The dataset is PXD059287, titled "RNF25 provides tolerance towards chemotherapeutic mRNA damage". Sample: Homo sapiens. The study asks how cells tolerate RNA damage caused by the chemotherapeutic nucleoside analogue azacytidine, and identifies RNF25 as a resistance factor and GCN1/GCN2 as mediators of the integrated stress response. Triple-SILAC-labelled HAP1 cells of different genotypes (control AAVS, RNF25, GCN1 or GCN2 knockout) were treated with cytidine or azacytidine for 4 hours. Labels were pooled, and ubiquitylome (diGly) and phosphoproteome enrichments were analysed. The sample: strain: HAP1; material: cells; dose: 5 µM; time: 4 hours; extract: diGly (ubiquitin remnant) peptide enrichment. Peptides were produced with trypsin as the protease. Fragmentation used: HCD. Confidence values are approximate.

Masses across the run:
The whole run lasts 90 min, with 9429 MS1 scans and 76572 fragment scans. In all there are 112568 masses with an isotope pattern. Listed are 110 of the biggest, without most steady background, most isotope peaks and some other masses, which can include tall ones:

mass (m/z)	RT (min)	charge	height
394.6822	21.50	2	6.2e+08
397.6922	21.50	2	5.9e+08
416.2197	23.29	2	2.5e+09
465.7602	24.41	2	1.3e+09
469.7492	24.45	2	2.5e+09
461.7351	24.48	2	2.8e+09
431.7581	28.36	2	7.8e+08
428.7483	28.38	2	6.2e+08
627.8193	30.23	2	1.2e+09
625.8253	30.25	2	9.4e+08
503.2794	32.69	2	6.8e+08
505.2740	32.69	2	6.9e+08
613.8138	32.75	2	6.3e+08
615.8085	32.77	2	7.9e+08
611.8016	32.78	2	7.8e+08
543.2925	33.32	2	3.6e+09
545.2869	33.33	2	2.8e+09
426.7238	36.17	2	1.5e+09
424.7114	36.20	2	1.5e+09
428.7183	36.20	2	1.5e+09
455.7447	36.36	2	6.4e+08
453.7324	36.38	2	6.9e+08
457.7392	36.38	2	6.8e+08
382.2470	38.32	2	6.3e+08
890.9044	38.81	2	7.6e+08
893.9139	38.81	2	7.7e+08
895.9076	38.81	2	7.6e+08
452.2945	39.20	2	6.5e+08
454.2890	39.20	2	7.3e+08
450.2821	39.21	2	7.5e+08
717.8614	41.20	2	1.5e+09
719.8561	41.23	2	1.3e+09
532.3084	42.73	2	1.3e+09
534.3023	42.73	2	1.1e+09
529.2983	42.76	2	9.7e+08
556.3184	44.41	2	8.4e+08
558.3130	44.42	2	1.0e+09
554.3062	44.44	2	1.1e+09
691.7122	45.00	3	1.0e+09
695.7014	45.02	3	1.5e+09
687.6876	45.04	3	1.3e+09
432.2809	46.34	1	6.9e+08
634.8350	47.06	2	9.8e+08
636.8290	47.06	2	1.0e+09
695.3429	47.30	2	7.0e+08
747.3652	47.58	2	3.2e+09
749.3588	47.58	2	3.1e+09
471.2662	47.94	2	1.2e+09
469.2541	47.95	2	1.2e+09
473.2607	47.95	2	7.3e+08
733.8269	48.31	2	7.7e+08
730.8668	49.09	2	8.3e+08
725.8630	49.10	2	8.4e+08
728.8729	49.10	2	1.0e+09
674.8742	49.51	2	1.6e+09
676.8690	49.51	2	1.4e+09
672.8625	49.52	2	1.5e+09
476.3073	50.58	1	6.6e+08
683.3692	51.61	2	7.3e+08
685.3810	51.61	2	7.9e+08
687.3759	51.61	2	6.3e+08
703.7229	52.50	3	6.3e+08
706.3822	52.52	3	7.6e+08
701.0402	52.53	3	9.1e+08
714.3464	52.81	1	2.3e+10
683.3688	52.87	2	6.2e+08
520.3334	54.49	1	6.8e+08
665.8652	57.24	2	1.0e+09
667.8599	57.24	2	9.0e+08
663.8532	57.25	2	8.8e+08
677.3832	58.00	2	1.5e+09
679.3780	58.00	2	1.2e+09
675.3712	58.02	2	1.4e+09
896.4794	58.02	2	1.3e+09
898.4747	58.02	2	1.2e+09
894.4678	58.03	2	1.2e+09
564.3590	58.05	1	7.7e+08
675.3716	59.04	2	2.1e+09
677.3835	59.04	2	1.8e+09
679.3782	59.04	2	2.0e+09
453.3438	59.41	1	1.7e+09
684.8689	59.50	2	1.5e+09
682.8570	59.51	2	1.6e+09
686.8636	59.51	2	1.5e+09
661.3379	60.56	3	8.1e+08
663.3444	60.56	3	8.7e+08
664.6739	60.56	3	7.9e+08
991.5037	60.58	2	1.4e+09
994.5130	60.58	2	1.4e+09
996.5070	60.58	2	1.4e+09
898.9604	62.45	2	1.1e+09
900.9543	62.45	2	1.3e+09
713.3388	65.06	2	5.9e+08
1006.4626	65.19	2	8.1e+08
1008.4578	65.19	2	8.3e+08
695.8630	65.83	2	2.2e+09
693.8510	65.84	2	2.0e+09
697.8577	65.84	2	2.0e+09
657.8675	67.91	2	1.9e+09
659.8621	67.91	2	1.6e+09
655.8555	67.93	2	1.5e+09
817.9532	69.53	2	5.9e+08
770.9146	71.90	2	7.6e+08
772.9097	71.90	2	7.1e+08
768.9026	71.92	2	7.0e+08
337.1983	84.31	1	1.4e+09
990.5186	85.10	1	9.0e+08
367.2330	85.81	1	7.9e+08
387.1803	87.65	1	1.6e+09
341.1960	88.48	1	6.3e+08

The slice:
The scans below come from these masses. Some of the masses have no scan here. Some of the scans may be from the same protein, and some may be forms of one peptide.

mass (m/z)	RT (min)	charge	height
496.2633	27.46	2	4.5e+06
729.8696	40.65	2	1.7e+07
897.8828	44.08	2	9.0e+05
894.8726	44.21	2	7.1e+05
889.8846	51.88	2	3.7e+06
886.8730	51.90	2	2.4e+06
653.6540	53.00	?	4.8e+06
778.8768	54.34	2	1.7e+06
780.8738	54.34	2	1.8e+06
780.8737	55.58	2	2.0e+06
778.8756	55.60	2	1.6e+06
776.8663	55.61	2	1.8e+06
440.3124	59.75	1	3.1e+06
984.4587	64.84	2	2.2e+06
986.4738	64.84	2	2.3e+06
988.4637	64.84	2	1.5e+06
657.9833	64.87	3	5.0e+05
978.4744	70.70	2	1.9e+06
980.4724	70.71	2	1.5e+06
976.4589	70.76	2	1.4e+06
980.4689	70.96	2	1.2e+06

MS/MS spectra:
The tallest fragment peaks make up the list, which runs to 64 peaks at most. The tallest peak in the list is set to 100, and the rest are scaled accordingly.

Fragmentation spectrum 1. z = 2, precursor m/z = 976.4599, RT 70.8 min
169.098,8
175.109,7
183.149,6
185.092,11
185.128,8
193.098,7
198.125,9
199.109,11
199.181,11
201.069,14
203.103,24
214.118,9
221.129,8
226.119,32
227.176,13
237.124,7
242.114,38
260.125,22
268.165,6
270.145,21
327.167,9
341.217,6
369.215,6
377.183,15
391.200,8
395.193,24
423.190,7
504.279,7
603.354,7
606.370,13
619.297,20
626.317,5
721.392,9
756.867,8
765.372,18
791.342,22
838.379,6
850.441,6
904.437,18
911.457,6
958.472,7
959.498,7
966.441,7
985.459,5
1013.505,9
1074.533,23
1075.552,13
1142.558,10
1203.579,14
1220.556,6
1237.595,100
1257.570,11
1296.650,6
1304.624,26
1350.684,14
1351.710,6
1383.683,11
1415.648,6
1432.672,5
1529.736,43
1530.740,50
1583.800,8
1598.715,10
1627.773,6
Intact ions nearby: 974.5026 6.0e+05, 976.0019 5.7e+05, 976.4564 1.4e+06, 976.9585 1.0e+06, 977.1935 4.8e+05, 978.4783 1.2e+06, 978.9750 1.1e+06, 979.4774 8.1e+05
Best hit: TTGYPQTEGLLGDC[+125.0477]MLK
Confidence: 90%
Not ruled out: none in contention
Peak identities: 619.30 y4, 791.34 y6 +GD, 904.44 y7 +L, 1074.53 y9 +GL, 1203.58 y10 +E, 1304.62 y11 +T, 1432.67 y12 +Q, 1529.74 y13 +P, 765.37 y13²⁺, 203.10 b2 +TT, 260.13 b3 +G, 423.19 b4 +Y, 1415.65 y12-NH3, 756.87 y13-NH3²⁺, 838.38 y14-NH3²⁺, 185.09 b2-H2O, 242.11 b3-H2O, 175.11 a2, 395.19 a4, 327.17 int(PQT), 341.22 int(GLLG), 626.32 int(PQTEGL), 1530.74 y13 isotope

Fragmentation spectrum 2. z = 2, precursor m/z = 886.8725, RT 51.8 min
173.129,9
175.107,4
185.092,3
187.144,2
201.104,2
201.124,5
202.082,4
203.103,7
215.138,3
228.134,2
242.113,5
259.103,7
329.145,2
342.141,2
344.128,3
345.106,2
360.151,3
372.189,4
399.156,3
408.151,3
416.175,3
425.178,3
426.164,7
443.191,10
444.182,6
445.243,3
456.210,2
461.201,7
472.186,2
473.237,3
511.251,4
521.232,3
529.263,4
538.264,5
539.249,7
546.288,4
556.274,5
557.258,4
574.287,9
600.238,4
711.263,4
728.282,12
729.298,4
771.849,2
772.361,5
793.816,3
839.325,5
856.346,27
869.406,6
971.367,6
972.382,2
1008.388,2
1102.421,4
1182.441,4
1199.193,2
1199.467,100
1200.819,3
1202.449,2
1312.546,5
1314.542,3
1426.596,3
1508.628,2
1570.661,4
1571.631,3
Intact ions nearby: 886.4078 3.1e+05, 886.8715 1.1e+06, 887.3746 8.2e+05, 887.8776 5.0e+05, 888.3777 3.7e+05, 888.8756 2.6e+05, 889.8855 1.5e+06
Best hit: TTGSNIPMDQPC[+125.0477]C[+125.0477]R
Confidence: 90%
Not ruled out: none in contention
Peak identities: 728.28 y4, 856.35 y5 +Q, 971.37 y6 +D, 1102.42 y7 +M, 1199.47 y8 +P, 600.24 y8²⁺, 1312.55 y9 +I, 1426.60 y10 +N, 1570.66 y12 +GS, 203.10 b2 +TT, 461.20 b5 +GSN, 574.29 b6 +I, 711.26 y4-NH3, 839.33 y5-NH3, 1182.44 y8-NH3, 185.09 b2-H2O, 242.11 b3-H2O, 329.15 b4-H2O, 443.19 b5-H2O, 556.27 b6-H2O, 557.26 b6-NH3, 175.11 a2, 546.29 a6, 202.08 int(SN), 228.13 int(NI), 259.10 int(GSN), 344.13 int(PMD), 360.15 int(TGSN), 372.19 int(GSNI), 472.19 int(PMDQ)

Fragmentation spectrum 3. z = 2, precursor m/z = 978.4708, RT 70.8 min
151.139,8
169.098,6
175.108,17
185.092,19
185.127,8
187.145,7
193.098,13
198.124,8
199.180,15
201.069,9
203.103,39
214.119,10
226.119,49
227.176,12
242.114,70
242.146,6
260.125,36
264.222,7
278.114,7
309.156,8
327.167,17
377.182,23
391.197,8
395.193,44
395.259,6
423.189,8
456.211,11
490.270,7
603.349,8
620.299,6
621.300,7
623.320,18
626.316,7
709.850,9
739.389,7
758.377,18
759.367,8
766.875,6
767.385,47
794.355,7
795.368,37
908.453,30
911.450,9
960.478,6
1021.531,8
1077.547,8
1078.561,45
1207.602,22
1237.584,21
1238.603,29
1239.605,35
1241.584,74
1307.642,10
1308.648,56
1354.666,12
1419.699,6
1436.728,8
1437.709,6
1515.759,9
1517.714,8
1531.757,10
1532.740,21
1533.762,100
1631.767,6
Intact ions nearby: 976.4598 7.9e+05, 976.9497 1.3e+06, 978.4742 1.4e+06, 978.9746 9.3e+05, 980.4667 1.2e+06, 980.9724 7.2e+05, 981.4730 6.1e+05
Against scan 1, this peptide measures about 4.02 Da heavier. Shared peaks include that scan's b2, b3 and b4. Moved by the same mass: that scan's y4 to 623.32, y6 to 795.37, y7 to 908.45, y9 to 1078.56, y10 to 1207.60.
Best hit: TTGYPQTEGLLGDC[+125.0477]MLK[+4.0251]
Confidence: 90%
Not ruled out: none in contention
Peak identities: 151.14 y1 +K[+4.0251], 264.22 y2 +L, 395.26 y3 +M, 623.32 y4 +C[+125.0477], 795.37 y6 +GD, 908.45 y7 +L, 1021.53 y8 +L, 1078.56 y9 +G, 1207.60 y10 +E, 1308.65 y11 +T, 1533.76 y13 +PQ, 767.39 y13²⁺, 203.10 b2 +TT, 260.13 b3 +G, 423.19 b4 +Y, 709.85 y12-H2O²⁺, 1515.76 y13-H2O, 758.38 y13-H2O²⁺, 185.09 b2-H2O, 242.11 b3-H2O, 175.11 a2, 395.19 a4, 198.12 int(PQ-CO), 199.18 int(LL-CO), 226.12 int(PQ), 227.18 int(LL), 309.16 int(PQT-H2O), 327.17 int(PQT), 456.21 int(PQTE), 626.32 int(PQTEGL)

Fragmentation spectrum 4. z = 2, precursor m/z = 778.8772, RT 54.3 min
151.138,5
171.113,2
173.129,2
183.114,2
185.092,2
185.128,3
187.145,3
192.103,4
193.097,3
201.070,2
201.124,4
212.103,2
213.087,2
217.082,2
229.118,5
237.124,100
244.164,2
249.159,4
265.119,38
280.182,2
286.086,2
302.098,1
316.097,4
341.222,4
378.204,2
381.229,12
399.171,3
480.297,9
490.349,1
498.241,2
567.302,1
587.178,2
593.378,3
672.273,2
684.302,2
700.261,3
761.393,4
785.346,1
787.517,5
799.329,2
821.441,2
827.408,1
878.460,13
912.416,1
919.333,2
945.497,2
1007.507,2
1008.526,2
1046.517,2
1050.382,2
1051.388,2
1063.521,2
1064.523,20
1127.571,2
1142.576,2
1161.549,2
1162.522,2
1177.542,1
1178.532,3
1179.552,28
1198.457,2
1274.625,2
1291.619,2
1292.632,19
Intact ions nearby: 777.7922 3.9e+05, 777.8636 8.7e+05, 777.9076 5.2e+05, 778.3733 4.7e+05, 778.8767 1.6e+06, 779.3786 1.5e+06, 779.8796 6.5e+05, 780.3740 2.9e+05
Best hit: TYLDGEGC[+125.0477]IVTEK[+4.0251]
Confidence: 90%
Not ruled out: none in contention
Peak identities: 151.14 y1 +K[+4.0251], 280.18 y2 +E, 381.23 y3 +T, 480.30 y4 +V, 593.38 y5 +I, 821.44 y6 +C[+125.0477], 878.46 y7 +G, 1007.51 y8 +E, 1064.52 y9 +G, 1179.55 y10 +D, 1292.63 y11 +L, 265.12 b2 +TY, 378.20 b3 +L, 1046.52 y9-H2O, 1161.55 y10-H2O, 1162.52 y10-NH3, 1274.63 y11-H2O, 237.12 a2, 173.13 int(VT-CO), 183.11 int(VT-H2O), 201.12 int(VT), 229.12 int(LD), 286.09 int(GC[+125.0477]), 302.10 int(DGE), 399.17 int(GC[+125.0477]I), 498.24 int(GC[+125.0477]IV)

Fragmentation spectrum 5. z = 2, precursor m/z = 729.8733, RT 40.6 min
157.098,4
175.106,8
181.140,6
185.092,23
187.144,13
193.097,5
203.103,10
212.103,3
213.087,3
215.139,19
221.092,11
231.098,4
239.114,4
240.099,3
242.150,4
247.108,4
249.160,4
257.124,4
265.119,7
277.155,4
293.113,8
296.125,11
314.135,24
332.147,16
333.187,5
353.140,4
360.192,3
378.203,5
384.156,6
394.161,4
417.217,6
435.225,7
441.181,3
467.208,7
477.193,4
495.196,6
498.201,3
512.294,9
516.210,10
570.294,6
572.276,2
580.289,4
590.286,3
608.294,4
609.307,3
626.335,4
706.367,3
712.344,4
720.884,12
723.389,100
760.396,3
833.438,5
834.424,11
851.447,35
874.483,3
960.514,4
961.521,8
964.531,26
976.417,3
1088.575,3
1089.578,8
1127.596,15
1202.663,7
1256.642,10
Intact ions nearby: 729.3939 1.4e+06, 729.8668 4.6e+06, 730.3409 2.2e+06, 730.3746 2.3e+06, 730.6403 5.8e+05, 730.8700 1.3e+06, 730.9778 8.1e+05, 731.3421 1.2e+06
Best hit: TTEYLQPNPAYR[Label:13C(6)]
Confidence: 99%
Not ruled out: none in contention
Peak identities: 181.14 y1 +R[Label:13C(6)], 512.29 y4 +PAY, 626.34 y5 +N, 723.39 y6 +P, 851.45 y7 +Q, 964.53 y8 +L, 1127.60 y9 +Y, 1256.64 y10 +E, 203.10 b2 +TT, 332.15 b3 +E, 608.29 b5 +YL, 609.31 y5-NH3, 706.37 y6-NH3, 834.42 y7-NH3, 185.09 b2-H2O, 314.14 b3-H2O, 590.29 b5-H2O, 175.11 a2, 212.10 int(PN), 213.09 int(TE-H2O), 231.10 int(TE), 242.15 int(LQ), 249.16 int(YL-CO), 265.12 int(EY-CO), 277.16 int(YL), 293.11 int(EY), 394.16 int(TEY)

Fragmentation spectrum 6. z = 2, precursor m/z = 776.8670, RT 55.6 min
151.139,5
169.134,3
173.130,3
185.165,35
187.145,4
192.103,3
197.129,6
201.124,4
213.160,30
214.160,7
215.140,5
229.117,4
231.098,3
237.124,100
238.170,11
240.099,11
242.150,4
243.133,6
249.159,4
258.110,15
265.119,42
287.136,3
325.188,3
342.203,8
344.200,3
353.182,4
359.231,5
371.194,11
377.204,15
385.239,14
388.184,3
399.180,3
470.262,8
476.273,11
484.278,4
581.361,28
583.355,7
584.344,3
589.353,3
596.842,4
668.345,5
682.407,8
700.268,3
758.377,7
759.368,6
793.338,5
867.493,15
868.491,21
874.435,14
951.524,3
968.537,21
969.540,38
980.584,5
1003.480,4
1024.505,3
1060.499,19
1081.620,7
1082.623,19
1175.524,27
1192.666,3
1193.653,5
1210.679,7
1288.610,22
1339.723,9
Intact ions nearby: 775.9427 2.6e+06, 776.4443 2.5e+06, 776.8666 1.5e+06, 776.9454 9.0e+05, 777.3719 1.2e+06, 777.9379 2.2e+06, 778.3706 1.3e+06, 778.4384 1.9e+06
Relative to scan 4, the neutral mass is about 4.02 Da lighter. Recurring here: that scan's b2. Shifted by that mass: that scan's y3 to 377.20, y4 to 476.27, y5 to 589.35, y7 to 874.44, y8 to 1003.48.
Best hit: TYLDGEGC[+125.0477]IVTEK
Confidence: 90%
Not ruled out: none in contention
Peak identities: 377.20 y3 +TEK, 476.27 y4 +V, 589.35 y5 +I, 874.44 y7 +GC[+125.0477], 1003.48 y8 +E, 1060.50 y9 +G, 1175.52 y10 +D, 1288.61 y11 +L, 265.12 b2 +TY, 237.12 a2

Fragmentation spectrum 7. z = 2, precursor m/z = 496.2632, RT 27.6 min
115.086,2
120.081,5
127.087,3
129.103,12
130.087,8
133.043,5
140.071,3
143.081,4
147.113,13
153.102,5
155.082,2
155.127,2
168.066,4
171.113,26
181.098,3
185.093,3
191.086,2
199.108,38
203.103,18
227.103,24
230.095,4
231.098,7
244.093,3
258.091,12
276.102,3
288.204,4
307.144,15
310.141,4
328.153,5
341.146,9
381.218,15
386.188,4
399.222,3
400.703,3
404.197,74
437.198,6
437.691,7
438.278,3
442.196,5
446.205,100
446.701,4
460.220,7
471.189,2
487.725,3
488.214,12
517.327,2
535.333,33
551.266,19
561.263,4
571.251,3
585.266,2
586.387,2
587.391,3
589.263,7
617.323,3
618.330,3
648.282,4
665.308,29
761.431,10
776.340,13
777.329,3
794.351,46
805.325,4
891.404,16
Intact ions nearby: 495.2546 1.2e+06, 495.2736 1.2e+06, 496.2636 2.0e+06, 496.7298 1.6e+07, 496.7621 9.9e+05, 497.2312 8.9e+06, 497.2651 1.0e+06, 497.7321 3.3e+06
Best hit: TEPEPPSVK[Label:13C(6)15N(2)]
Confidence: 50%
Not ruled out: something unlisted (50%)
Peak identities: 155.13 y1 +K[Label:13C(6)15N(2)], 438.28 y4 +PSV, 535.33 y5 +P, 761.43 y7 +PE, 381.22 y7²⁺, 231.10 b2 +TE, 328.15 b3 +P, 517.33 y5-H2O, 310.14 b3-H2O, 203.10 a2

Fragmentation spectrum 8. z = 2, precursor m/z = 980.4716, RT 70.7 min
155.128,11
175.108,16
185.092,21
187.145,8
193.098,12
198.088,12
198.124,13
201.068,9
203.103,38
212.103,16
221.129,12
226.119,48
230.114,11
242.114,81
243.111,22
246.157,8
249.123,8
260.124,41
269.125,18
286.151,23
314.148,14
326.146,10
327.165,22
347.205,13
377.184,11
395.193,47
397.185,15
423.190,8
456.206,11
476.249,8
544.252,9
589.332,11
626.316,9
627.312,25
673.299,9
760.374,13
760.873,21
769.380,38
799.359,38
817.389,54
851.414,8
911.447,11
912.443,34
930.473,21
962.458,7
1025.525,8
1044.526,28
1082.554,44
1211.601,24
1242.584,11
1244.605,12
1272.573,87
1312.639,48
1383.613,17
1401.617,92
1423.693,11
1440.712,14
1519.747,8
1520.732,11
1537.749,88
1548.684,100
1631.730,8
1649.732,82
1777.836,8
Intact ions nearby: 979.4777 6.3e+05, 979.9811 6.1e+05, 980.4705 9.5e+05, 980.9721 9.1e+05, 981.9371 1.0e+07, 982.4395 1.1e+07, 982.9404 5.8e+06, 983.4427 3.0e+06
Against scan 1, this peptide measures about 8.02 Da heavier. Shared peaks include that scan's b2, b3 and b4. Moved by the same mass: scan 1's y4 to 627.31, y6 to 799.36, y7 to 912.44, y9 to 1082.55, y10 to 1211.60.
Best hit: TTGYPQTEGLLGDC[+125.0477]MLK[+8.0142]
Confidence: 90%
Not ruled out: none in contention
Peak identities: 155.13 y1 +K[+8.0142], 627.31 y4 +C[+125.0477]ML, 799.36 y6 +GD, 912.44 y7 +L, 1025.53 y8 +L, 1082.55 y9 +G, 1211.60 y10 +E, 1312.64 y11 +T, 1440.71 y12 +Q, 1537.75 y13 +P, 769.38 y13²⁺, 203.10 b2 +TT, 260.12 b3 +G, 423.19 b4 +Y, 1423.69 y12-NH3, 1519.75 y13-H2O, 1520.73 y13-NH3, 760.37 y13-H2O²⁺, 760.87 y13-NH3²⁺, 185.09 b2-H2O, 242.11 b3-H2O, 175.11 a2, 395.19 a4, 198.12 int(PQ-CO), 212.10 int(QT-H2O), 226.12 int(PQ), 230.11 int(QT), 327.17 int(PQT), 626.32 int(PQTEGL)

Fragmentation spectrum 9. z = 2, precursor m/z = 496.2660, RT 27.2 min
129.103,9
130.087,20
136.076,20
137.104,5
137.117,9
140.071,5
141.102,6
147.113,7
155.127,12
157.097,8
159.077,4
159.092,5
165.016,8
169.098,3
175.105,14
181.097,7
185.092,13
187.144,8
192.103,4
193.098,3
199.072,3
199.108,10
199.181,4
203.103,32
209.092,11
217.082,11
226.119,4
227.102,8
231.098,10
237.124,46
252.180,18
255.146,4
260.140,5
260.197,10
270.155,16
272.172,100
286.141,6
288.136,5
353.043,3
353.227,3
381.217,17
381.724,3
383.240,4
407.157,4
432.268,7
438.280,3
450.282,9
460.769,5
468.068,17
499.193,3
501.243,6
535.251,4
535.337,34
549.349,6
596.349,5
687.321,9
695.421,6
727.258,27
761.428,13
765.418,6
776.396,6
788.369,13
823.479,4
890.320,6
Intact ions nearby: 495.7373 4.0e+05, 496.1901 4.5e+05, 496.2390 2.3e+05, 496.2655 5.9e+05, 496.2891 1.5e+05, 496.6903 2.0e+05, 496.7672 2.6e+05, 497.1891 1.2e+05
Best hit: EPSEVPTPK[Label:13C(6)15N(2)]
Confidence: 90%
Not ruled out: none in contention
Peak identities: 155.13 y1 +K[Label:13C(6)15N(2)], 252.18 y2 +P, 353.23 y3 +T, 450.28 y4 +P, 549.35 y5 +V, 765.42 y7 +SE, 227.10 b2 +EP, 137.12 y1-H2O, 432.27 y4-H2O, 209.09 b2-H2O, 199.11 a2, 286.14 a3

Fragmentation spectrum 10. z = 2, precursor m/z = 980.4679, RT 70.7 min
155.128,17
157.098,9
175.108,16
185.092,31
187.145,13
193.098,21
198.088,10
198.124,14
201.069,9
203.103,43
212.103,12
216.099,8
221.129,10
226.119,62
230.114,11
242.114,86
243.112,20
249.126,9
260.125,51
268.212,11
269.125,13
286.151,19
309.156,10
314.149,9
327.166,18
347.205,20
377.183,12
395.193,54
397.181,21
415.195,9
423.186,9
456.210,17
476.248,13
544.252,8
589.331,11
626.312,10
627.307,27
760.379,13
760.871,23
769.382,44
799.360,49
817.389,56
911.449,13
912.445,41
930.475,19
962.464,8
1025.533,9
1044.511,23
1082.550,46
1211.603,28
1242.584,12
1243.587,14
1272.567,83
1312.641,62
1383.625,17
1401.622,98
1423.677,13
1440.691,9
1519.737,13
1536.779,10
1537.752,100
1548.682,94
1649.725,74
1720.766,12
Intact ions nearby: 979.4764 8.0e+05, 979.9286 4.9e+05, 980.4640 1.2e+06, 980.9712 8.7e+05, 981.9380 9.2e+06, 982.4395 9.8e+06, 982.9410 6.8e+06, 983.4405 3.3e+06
The same precursor as scan 8 and at about the same time. Recurring here: scan 8's y7, y8, y9, y10, y11, y12, y13 and y13²⁺.
Best hit: TTGYPQTEGLLGDC[+125.0477]MLK[+8.0142]
Confidence: 90%
Not ruled out: none in contention
Peak identities: 155.13 y1 +K[+8.0142], 268.21 y2 +L, 627.31 y4 +C[+125.0477]M, 799.36 y6 +GD, 912.45 y7 +L, 1025.53 y8 +L, 1082.55 y9 +G, 1211.60 y10 +E, 1312.64 y11 +T, 1440.69 y12 +Q, 1537.75 y13 +P, 769.38 y13²⁺, 203.10 b2 +TT, 260.13 b3 +G, 423.19 b4 +Y, 1423.68 y12-NH3, 1519.74 y13-H2O, 760.38 y13-H2O²⁺, 760.87 y13-NH3²⁺, 185.09 b2-H2O, 242.11 b3-H2O, 175.11 a2, 395.19 a4, 198.12 int(PQ-CO), 212.10 int(QT-H2O), 226.12 int(PQ), 230.11 int(QT), 309.16 int(PQT-H2O), 327.17 int(PQT), 456.21 int(PQTE), 626.31 int(PQTEGL)

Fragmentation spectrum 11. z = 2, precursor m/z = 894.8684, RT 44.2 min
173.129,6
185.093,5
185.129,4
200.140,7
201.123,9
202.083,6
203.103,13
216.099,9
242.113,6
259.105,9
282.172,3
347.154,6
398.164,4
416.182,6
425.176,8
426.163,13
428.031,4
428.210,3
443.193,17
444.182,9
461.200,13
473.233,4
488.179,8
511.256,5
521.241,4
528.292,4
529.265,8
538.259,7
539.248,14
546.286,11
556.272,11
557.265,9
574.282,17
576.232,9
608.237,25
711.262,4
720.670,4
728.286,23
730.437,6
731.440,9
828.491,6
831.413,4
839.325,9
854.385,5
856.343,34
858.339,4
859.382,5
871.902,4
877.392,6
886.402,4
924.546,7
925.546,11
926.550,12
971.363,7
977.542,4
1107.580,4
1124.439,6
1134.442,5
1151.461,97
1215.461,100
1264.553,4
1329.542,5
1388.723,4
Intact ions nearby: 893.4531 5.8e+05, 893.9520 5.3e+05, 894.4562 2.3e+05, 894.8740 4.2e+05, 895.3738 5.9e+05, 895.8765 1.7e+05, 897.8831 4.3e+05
Relative to scan 2, the neutral mass is about 15.99 Da heavier. Shared peaks include scan 2's b2, b5, b6, y4, y5 and y6. Shifted by that mass, divided by the ion's charge: that scan's y8 to 1215.46, y8²⁺ to 608.24.
Best hit: TTGSNIPM[+15.9949]DQPC[+125.0477]C[+125.0477]R
Confidence: 90%
Not ruled out: none in contention
Peak identities: 728.29 y4, 856.34 y5 +Q, 971.36 y6 +D, 1215.46 y8 +PM[+15.9949], 608.24 y8²⁺, 203.10 b2 +TT, 347.15 b4 +GS, 461.20 b5 +N, 574.28 b6 +I, 711.26 y4-NH3, 839.33 y5-NH3, 1151.46 y8-CH4SO, 576.23 y8-CH4SO²⁺, 1264.55 y9-CH4SO, 185.09 b2-H2O, 242.11 b3-H2O, 443.19 b5-H2O, 556.27 b6-H2O, 546.29 a6, 202.08 int(SN), 259.11 int(GSN), 488.18 int(PM[+15.9949]DQ)

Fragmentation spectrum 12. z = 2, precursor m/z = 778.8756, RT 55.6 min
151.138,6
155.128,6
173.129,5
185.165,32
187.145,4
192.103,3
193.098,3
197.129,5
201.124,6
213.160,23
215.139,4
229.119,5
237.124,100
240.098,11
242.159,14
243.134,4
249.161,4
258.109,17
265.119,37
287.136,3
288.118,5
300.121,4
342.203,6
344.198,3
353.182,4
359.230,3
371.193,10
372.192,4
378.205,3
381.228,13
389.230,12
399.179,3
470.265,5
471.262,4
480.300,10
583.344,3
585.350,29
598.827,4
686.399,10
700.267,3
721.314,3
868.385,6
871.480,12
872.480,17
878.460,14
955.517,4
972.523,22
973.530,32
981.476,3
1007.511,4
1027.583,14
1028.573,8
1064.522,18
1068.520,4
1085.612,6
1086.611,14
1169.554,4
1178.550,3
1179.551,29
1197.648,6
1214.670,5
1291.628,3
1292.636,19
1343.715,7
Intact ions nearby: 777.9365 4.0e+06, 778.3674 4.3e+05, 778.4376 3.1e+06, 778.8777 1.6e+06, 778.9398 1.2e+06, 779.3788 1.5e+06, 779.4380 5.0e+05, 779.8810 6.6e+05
The same precursor as scan 4. The peaks in common include scan 4's y1, y3, y4, y7, y8, y9, y10 and y11.
Best hit: TYLDGEGC[+125.0477]IVTEK[+4.0251]
Confidence: 90%
Not ruled out: none in contention
Peak identities: 151.14 y1 +K[+4.0251], 381.23 y3 +TE, 480.30 y4 +V, 878.46 y7 +GC[+125.0477]I, 1007.51 y8 +E, 1064.52 y9 +G, 1179.55 y10 +D, 1292.64 y11 +L, 265.12 b2 +TY, 378.21 b3 +L, 237.12 a2

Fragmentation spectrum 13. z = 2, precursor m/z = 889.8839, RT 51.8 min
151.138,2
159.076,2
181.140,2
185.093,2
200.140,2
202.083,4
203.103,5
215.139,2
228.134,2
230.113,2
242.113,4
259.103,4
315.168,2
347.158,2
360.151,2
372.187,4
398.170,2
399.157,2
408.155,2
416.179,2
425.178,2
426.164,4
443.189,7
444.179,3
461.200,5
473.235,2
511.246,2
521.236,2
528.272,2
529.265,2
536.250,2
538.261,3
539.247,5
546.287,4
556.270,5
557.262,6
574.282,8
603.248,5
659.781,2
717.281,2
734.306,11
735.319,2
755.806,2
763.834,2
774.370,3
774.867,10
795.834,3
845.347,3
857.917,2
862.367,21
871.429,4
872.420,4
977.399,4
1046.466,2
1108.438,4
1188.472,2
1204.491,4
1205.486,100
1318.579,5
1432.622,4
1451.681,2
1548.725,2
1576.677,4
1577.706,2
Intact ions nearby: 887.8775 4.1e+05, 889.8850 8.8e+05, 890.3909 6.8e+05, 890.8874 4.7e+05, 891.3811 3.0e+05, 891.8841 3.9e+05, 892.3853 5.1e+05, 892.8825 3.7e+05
Relative to scan 2, the neutral mass is about 6.02 Da heavier. The peaks in common include that scan's b2, b5 and b6. Shifted by that mass: that scan's y4 to 734.31, y5 to 862.37, y6 to 977.40, y7 to 1108.44, y8 to 1205.49.
Best hit: TTGSNIPMDQPC[+125.0477]C[+125.0477]R[+6.0201]
Confidence: 90%
Not ruled out: none in contention
Peak identities: 181.14 y1 +R[+6.0201], 734.31 y4 +PC[+125.0477]C[+125.0477], 862.37 y5 +Q, 977.40 y6 +D, 1108.44 y7 +M, 1205.49 y8 +P, 603.25 y8²⁺, 1318.58 y9 +I, 659.78 y9²⁺, 1432.62 y10 +N, 1576.68 y12 +GS, 203.10 b2 +TT, 347.16 b4 +GS, 461.20 b5 +N, 574.28 b6 +I, 717.28 y4-NH3, 845.35 y5-NH3, 1188.47 y8-NH3, 185.09 b2-H2O, 242.11 b3-H2O, 443.19 b5-H2O, 444.18 b5-NH3, 556.27 b6-H2O, 557.26 b6-NH3, 546.29 a6, 159.08 int(TG), 200.14 int(NI-CO), 202.08 int(SN), 228.13 int(NI), 259.10 int(GSN), 315.17 int(SNI), 360.15 int(TGSN), 372.19 int(GSNI)

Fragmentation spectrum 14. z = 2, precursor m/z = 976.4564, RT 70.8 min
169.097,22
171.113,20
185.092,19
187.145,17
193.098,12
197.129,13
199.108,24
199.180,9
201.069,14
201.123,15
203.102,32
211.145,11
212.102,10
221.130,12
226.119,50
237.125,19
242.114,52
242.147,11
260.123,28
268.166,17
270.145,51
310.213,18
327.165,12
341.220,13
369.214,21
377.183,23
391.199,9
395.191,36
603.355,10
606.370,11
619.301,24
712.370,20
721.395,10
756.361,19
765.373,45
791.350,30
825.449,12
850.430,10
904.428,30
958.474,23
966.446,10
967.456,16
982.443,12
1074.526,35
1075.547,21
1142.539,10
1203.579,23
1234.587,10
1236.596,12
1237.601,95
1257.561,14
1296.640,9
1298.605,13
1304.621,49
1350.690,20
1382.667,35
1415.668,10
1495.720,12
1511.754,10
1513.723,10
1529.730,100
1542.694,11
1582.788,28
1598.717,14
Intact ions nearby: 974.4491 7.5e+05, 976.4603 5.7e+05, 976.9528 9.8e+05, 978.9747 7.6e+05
The same precursor as scan 1 and at about the same time. Recurring here: that scan's y4, y6, y7, y9, y10, y11, y13 and y13²⁺.
Best hit: TTGYPQTEGLLGDC[+125.0477]MLK
Confidence: 90%
Not ruled out: none in contention
Peak identities: 619.30 y4, 791.35 y6 +GD, 904.43 y7 +L, 1074.53 y9 +GL, 1203.58 y10 +E, 1304.62 y11 +T, 1529.73 y13 +PQ, 765.37 y13²⁺, 203.10 b2 +TT, 260.12 b3 +G, 1415.67 y12-NH3, 756.36 y13-H2O²⁺, 185.09 b2-H2O, 242.11 b3-H2O, 967.46 p-H2O²⁺, 327.17 int(PQT), 341.22 int(GLLG)

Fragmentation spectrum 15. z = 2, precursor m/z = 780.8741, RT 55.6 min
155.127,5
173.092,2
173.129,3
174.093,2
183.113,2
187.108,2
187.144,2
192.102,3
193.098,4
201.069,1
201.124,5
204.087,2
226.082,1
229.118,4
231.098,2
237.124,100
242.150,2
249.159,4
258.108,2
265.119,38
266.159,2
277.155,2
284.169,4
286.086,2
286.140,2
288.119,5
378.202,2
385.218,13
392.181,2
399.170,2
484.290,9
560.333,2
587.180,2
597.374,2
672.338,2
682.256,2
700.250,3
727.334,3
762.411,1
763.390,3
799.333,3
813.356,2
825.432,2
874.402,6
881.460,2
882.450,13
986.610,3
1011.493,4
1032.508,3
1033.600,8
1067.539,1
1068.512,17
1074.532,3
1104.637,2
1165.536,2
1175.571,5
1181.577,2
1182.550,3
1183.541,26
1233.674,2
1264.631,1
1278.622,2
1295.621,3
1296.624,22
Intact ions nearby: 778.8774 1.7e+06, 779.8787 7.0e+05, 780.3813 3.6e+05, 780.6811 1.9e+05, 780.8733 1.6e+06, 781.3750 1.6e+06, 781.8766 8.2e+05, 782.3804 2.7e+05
Relative to scan 6, the neutral mass is about 8.01 Da heavier. Recurring here: scan 6's b2. Shifted by that mass: that scan's y3 to 385.22, y4 to 484.29, y5 to 597.37, y7 to 882.45, y8 to 1011.49.
Best hit: TYLDGEGC[+125.0477]IVTEK[+8.0142]
Confidence: 90%
Not ruled out: none in contention
Peak identities: 155.13 y1 +K[+8.0142], 284.17 y2 +E, 385.22 y3 +T, 484.29 y4 +V, 597.37 y5 +I, 825.43 y6 +C[+125.0477], 882.45 y7 +G, 1011.49 y8 +E, 1068.51 y9 +G, 1183.54 y10 +D, 1296.62 y11 +L, 265.12 b2 +TY, 378.20 b3 +L, 266.16 y2-H2O, 1165.54 y10-H2O, 1278.62 y11-H2O, 237.12 a2, 173.13 int(VT-CO), 183.11 int(VT-H2O), 201.12 int(VT), 229.12 int(LD), 231.10 int(TE), 249.16 int(YL-CO), 277.16 int(YL), 286.09 int(GC[+125.0477]), 286.14 int(LDG), 392.18 int(YLD), 399.17 int(GC[+125.0477]I)

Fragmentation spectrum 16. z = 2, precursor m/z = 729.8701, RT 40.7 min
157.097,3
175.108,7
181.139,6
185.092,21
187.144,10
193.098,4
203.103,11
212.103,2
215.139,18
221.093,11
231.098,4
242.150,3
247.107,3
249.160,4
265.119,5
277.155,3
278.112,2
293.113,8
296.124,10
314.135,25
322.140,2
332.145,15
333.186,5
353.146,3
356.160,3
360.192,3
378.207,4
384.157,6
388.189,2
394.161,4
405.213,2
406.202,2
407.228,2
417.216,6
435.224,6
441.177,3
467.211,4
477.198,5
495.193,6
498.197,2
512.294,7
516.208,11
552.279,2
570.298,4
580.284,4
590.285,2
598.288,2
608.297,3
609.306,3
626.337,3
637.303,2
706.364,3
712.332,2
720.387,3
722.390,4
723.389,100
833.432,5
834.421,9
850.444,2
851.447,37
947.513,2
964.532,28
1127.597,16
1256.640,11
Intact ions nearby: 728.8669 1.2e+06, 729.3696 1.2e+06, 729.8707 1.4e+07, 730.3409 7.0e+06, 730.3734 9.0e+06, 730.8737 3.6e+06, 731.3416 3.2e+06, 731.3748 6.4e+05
Same precursor as scan 5 and at about the same time. The peaks in common include scan 5's y1, y4, y5, y6, y7, y8, y9 and y10.
Best hit: TTEYLQPNPAYR[Label:13C(6)]
Confidence: 99%
Not ruled out: none in contention
Peak identities: 181.14 y1 +R[Label:13C(6)], 512.29 y4 +PAY, 626.34 y5 +N, 723.39 y6 +P, 851.45 y7 +Q, 964.53 y8 +L, 1127.60 y9 +Y, 1256.64 y10 +E, 203.10 b2 +TT, 332.15 b3 +E, 608.30 b5 +YL, 609.31 y5-NH3, 706.36 y6-NH3, 834.42 y7-NH3, 947.51 y8-NH3, 185.09 b2-H2O, 314.14 b3-H2O, 477.20 b4-H2O, 590.29 b5-H2O, 175.11 a2, 212.10 int(PN), 231.10 int(TE), 242.15 int(LQ), 249.16 int(YL-CO), 265.12 int(EY-CO), 277.16 int(YL), 293.11 int(EY), 394.16 int(TEY), 405.21 int(YLQ)

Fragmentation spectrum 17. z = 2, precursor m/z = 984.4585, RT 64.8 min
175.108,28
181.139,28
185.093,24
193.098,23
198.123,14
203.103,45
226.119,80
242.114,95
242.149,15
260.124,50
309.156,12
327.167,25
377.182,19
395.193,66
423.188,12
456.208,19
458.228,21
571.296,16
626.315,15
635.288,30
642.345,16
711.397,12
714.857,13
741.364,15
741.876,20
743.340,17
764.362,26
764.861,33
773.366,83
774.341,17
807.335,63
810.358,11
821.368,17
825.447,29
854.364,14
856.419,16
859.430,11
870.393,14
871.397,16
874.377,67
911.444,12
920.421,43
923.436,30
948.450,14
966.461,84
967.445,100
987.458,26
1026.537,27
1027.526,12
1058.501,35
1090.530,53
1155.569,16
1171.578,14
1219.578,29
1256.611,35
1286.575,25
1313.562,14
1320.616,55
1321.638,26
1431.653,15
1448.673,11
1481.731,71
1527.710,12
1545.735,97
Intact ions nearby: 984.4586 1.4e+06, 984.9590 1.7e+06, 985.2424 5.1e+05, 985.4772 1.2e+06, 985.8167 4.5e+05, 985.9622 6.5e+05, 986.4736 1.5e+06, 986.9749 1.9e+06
Against scan 1, the neutral mass is about 16.00 Da heavier. Recurring here: that scan's b2, b3 and b4. Shifted by that mass: scan 1's y4 to 635.29, y6 to 807.34, y7 to 920.42, y9 to 1090.53, y10 to 1219.58.
Best hit: TTGYPQTEGLLGDC[+125.0477]M[+15.9949]LK
Confidence: 90%
Not ruled out: none in contention
Peak identities: 635.29 y4, 807.34 y6 +GD, 920.42 y7 +L, 1090.53 y9 +GL, 1219.58 y10 +E, 1320.62 y11 +T, 1448.67 y12 +Q, 1545.74 y13 +P, 773.37 y13²⁺, 203.10 b2 +TT, 260.12 b3 +G, 423.19 b4 +Y, 743.34 y6-CH4SO, 856.42 y7-CH4SO, 1155.57 y10-CH4SO, 1256.61 y11-CH4SO, 1431.65 y12-NH3, 1481.73 y13-CH4SO, 1527.71 y13-H2O, 741.36 y13-CH4SO²⁺, 764.36 y13-H2O²⁺, 764.86 y13-NH3²⁺, 185.09 b2-H2O, 242.11 b3-H2O, 175.11 a2, 395.19 a4, 198.12 int(PQ-CO), 226.12 int(PQ), 309.16 int(PQT-H2O), 327.17 int(PQT), 456.21 int(PQTE), 626.32 int(PQTEGL)

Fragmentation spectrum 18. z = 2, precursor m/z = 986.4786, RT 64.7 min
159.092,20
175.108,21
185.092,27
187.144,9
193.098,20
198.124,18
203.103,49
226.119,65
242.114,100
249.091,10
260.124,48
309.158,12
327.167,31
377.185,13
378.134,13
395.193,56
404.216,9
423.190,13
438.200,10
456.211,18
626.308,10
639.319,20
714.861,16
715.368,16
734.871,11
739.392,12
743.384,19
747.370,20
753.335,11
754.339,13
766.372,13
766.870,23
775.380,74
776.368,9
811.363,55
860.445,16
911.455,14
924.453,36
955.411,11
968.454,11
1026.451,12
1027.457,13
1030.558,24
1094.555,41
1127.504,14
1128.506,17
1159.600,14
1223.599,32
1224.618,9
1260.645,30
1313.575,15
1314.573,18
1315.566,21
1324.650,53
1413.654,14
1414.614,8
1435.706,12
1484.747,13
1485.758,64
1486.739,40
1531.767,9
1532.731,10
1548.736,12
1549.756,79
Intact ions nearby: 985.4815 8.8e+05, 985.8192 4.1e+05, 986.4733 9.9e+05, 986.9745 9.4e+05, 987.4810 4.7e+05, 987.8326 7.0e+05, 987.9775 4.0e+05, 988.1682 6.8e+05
Relative to scan 17, the neutral mass is about 4.04 Da heavier. Shared peaks include scan 17's b2, b3 and b4. Shifted by that mass: scan 17's y4 to 639.32, y6 to 811.36, y7 to 924.45, y9 to 1094.56, y10 to 1223.60.
Best hit: TTGYPQTEGLLGDC[+125.0477]M[+15.9949]LK[+4.0251]
Confidence: 90%
Not ruled out: none in contention
Peak identities: 639.32 y4, 754.34 y5 +D, 811.36 y6 +G, 924.45 y7 +L, 1094.56 y9 +GL, 1223.60 y10 +E, 1324.65 y11 +T, 1549.76 y13 +PQ, 775.38 y13²⁺, 203.10 b2 +TT, 260.12 b3 +G, 423.19 b4 +Y, 747.37 y6-CH4SO, 860.45 y7-CH4SO, 1030.56 y9-CH4SO, 1159.60 y10-CH4SO, 1260.65 y11-CH4SO, 1485.76 y13-CH4SO, 1531.77 y13-H2O, 1532.73 y13-NH3, 743.38 y13-CH4SO²⁺, 766.37 y13-H2O²⁺, 766.87 y13-NH3²⁺, 185.09 b2-H2O, 242.11 b3-H2O, 175.11 a2, 395.19 a4, 198.12 int(PQ-CO), 226.12 int(PQ), 309.16 int(PQT-H2O), 327.17 int(PQT), 456.21 int(PQTE)

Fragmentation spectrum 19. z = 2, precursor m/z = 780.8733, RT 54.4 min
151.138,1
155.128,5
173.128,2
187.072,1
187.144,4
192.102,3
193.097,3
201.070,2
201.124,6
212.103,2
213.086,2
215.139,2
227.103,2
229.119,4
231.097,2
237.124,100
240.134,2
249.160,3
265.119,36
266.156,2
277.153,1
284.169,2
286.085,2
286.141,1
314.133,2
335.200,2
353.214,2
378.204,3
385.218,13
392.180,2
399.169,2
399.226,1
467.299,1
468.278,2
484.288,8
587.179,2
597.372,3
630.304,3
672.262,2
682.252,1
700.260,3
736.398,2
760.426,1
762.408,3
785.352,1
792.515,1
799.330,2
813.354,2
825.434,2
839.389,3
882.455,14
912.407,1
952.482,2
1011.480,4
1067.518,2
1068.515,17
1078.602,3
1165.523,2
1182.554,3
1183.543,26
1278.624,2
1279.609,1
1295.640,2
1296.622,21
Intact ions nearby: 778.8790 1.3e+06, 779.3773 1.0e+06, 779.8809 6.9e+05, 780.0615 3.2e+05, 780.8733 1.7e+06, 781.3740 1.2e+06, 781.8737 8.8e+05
The same precursor as scan 15. Recurring here: that scan's y3, y4, y5, y6, y7, y9, y10 and y11.
Best hit: TYLDGEGC[+125.0477]IVTEK[+8.0142]
Confidence: 90%
Not ruled out: none in contention
Peak identities: 155.13 y1 +K[+8.0142], 284.17 y2 +E, 385.22 y3 +T, 484.29 y4 +V, 597.37 y5 +I, 825.43 y6 +C[+125.0477], 882.46 y7 +G, 1068.52 y9 +GE, 1183.54 y10 +D, 1296.62 y11 +L, 265.12 b2 +TY, 378.20 b3 +L, 266.16 y2-H2O, 1165.52 y10-H2O, 1278.62 y11-H2O, 1279.61 y11-NH3, 237.12 a2, 173.13 int(VT-CO), 187.07 int(GE), 201.12 int(VT), 213.09 int(TE-H2O), 229.12 int(LD), 231.10 int(TE), 249.16 int(YL-CO), 277.15 int(YL), 286.09 int(GC[+125.0477]), 286.14 int(LDG), 392.18 int(YLD), 399.17 int(GC[+125.0477]I)

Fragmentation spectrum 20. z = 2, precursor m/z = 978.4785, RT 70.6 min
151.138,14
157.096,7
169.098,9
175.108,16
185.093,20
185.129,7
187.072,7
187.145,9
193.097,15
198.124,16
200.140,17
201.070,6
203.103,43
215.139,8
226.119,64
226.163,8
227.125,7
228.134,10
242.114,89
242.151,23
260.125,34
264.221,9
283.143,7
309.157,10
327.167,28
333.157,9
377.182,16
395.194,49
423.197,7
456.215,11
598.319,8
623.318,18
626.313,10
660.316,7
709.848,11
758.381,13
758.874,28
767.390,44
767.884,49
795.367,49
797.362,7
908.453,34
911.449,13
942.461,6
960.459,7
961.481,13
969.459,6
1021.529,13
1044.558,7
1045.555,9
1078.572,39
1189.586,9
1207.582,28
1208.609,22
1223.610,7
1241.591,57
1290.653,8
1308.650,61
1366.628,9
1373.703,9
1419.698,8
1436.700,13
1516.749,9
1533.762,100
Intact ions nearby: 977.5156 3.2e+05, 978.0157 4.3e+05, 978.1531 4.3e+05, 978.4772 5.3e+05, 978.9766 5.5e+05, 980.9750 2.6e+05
The same precursor as scan 3 and at about the same time. The peaks in common include scan 3's y6, y7, y8, y9, y10, y11, y13 and y13²⁺.
Best hit: TTGYPQTEGLLGDC[+125.0477]MLK[+4.0251]
Confidence: 90%
Not ruled out: none in contention
Peak identities: 151.14 y1 +K[+4.0251], 264.22 y2 +L, 623.32 y4 +C[+125.0477]M, 795.37 y6 +GD, 908.45 y7 +L, 1021.53 y8 +L, 1078.57 y9 +G, 1207.58 y10 +E, 1308.65 y11 +T, 1436.70 y12 +Q, 1533.76 y13 +P, 767.39 y13²⁺, 203.10 b2 +TT, 260.13 b3 +G, 1189.59 y10-H2O, 1290.65 y11-H2O, 1419.70 y12-NH3, 709.85 y12-H2O²⁺, 1516.75 y13-NH3, 758.38 y13-H2O²⁺, 758.87 y13-NH3²⁺, 185.09 b2-H2O, 242.11 b3-H2O, 175.11 a2, 969.46 p-H2O²⁺, 187.07 int(EG), 198.12 int(PQ-CO), 226.12 int(PQ), 309.16 int(PQT-H2O), 327.17 int(PQT), 626.31 int(PQTEGL)

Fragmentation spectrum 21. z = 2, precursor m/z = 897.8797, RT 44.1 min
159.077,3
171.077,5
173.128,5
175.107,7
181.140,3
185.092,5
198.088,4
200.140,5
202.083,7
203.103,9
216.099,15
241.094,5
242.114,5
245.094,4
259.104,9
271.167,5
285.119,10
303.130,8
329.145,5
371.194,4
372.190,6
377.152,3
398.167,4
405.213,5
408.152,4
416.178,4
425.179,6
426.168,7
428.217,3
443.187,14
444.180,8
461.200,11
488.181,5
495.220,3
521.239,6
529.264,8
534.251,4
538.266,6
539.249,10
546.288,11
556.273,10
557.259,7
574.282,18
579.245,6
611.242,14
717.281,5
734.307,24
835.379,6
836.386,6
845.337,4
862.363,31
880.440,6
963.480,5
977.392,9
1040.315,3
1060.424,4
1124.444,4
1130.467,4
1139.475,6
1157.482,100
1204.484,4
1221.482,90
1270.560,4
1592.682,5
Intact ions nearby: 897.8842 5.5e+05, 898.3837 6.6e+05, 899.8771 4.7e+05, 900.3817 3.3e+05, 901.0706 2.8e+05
Compared with scan 11, the neutral mass is about 6.02 Da heavier. Shared peaks include that scan's b2, b5 and b6. Shifted by that mass, divided by the ion's charge: that scan's y4 to 734.31, y5 to 862.36, y6 to 977.39, y8 to 1221.48, y8²⁺ to 611.24.
Best hit: TTGSNIPM[+15.9949]DQPC[+125.0477]C[+125.0477]R[+6.0201]
Confidence: 90%
Not ruled out: none in contention
Peak identities: 181.14 y1 +R[+6.0201], 734.31 y4 +PC[+125.0477]C[+125.0477], 862.36 y5 +Q, 977.39 y6 +D, 1124.44 y7 +M[+15.9949], 1221.48 y8 +P, 611.24 y8²⁺, 1592.68 y12, 203.10 b2 +TT, 461.20 b5 +GSN, 574.28 b6 +I, 717.28 y4-NH3, 845.34 y5-NH3, 1060.42 y7-CH4SO, 1157.48 y8-CH4SO, 579.25 y8-CH4SO²⁺, 1270.56 y9-CH4SO, 185.09 b2-H2O, 242.11 b3-H2O, 329.15 b4-H2O, 443.19 b5-H2O, 444.18 b5-NH3, 556.27 b6-H2O, 557.26 b6-NH3, 175.11 a2, 546.29 a6, 159.08 int(TG), 202.08 int(SN), 241.09 int(GSN-H2O), 245.09 int(PM[+15.9949]), 259.10 int(GSN), 372.19 int(GSNI), 488.18 int(PM[+15.9949]DQ)

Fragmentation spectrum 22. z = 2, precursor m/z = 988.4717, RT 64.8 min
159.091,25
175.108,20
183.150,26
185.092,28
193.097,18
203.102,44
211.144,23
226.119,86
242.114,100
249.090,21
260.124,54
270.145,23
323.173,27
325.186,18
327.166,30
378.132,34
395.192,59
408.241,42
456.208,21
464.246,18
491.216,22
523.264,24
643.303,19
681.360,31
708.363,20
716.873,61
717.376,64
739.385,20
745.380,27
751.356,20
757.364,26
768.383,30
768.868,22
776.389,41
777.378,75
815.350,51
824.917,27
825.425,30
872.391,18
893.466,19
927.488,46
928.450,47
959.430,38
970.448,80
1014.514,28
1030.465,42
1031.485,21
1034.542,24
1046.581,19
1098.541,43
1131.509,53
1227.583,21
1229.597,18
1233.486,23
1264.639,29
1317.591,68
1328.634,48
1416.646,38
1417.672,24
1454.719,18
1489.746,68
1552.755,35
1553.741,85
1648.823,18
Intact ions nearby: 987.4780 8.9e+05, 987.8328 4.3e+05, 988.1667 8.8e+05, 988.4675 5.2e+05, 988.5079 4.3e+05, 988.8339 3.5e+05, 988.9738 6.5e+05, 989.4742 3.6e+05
Relative to scan 17, this peptide measures about 8.03 Da heavier. Shared peaks include that scan's b2 and b3. Shifted by that mass: scan 17's y4 to 643.30, y6 to 815.35, y9 to 1098.54, y10 to 1227.58, y11 to 1328.63.
Best hit: TTGYPQTEGLLGDC[+125.0477]M[+15.9949]LK[+8.0142]
Confidence: 90%
Not ruled out: none in contention
Peak identities: 643.30 y4, 815.35 y6 +GD, 1098.54 y9 +GLL, 1227.58 y10 +E, 1328.63 y11 +T, 1553.74 y13 +PQ, 777.38 y13²⁺, 203.10 b2 +TT, 260.12 b3 +G, 751.36 y6-CH4SO, 1034.54 y9-CH4SO, 1264.64 y11-CH4SO, 1489.75 y13-CH4SO, 745.38 y13-CH4SO²⁺, 768.87 y13-NH3²⁺, 185.09 b2-H2O, 242.11 b3-H2O, 175.11 a2, 327.17 int(PQT), 456.21 int(PQTE)

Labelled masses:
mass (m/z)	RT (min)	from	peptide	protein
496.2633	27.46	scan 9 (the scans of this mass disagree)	EPSEVPTPK[Label:13C(6)15N(2)]	HMGA1
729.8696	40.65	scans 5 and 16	TTEYLQPNPAYR[Label:13C(6)]	SH3GL3
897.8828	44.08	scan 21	TTGSNIPM[+15.9949]DQPC[+125.0477]C[+125.0477]R[+6.0201]	SH3GL3
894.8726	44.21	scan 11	TTGSNIPM[+15.9949]DQPC[+125.0477]C[+125.0477]R	SH3GL3
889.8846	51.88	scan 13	TTGSNIPMDQPC[+125.0477]C[+125.0477]R[+6.0201]	SH3GL3
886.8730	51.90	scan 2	TTGSNIPMDQPC[+125.0477]C[+125.0477]R	SH3GL3
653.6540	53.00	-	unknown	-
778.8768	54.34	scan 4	TYLDGEGC[+125.0477]IVTEK[+4.0251]	POLD3
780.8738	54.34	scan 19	TYLDGEGC[+125.0477]IVTEK[+8.0142]	POLD3
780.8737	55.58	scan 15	TYLDGEGC[+125.0477]IVTEK[+8.0142]	POLD3
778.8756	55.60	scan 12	TYLDGEGC[+125.0477]IVTEK[+4.0251]	POLD3
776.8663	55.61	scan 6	TYLDGEGC[+125.0477]IVTEK	POLD3
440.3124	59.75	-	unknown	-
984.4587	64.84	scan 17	TTGYPQTEGLLGDC[+125.0477]M[+15.9949]LK	SH3GL3
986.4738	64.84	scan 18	TTGYPQTEGLLGDC[+125.0477]M[+15.9949]LK[+4.0251]	SH3GL3
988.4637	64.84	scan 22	TTGYPQTEGLLGDC[+125.0477]M[+15.9949]LK[+8.0142]	SH3GL3
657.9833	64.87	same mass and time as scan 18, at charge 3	TTGYPQTEGLLGDC[+125.0477]M[+15.9949]LK[+4.0251]	SH3GL3
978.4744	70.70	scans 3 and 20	TTGYPQTEGLLGDC[+125.0477]MLK[+4.0251]	SH3GL3
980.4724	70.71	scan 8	TTGYPQTEGLLGDC[+125.0477]MLK[+8.0142]	SH3GL3
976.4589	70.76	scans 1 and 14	TTGYPQTEGLLGDC[+125.0477]MLK	SH3GL3
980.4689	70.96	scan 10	TTGYPQTEGLLGDC[+125.0477]MLK[+8.0142]	SH3GL3

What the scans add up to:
- Scans 1, 2, 3, 5, 8, 10, 11, 13, 14, 16, 17, 18, 20, 21 and 22: 3 peptides of Endophilin-A3 (SH3GL3, Q99963). These scans cover residues 54-65, 83-99 and 278-291 of its 347 residues.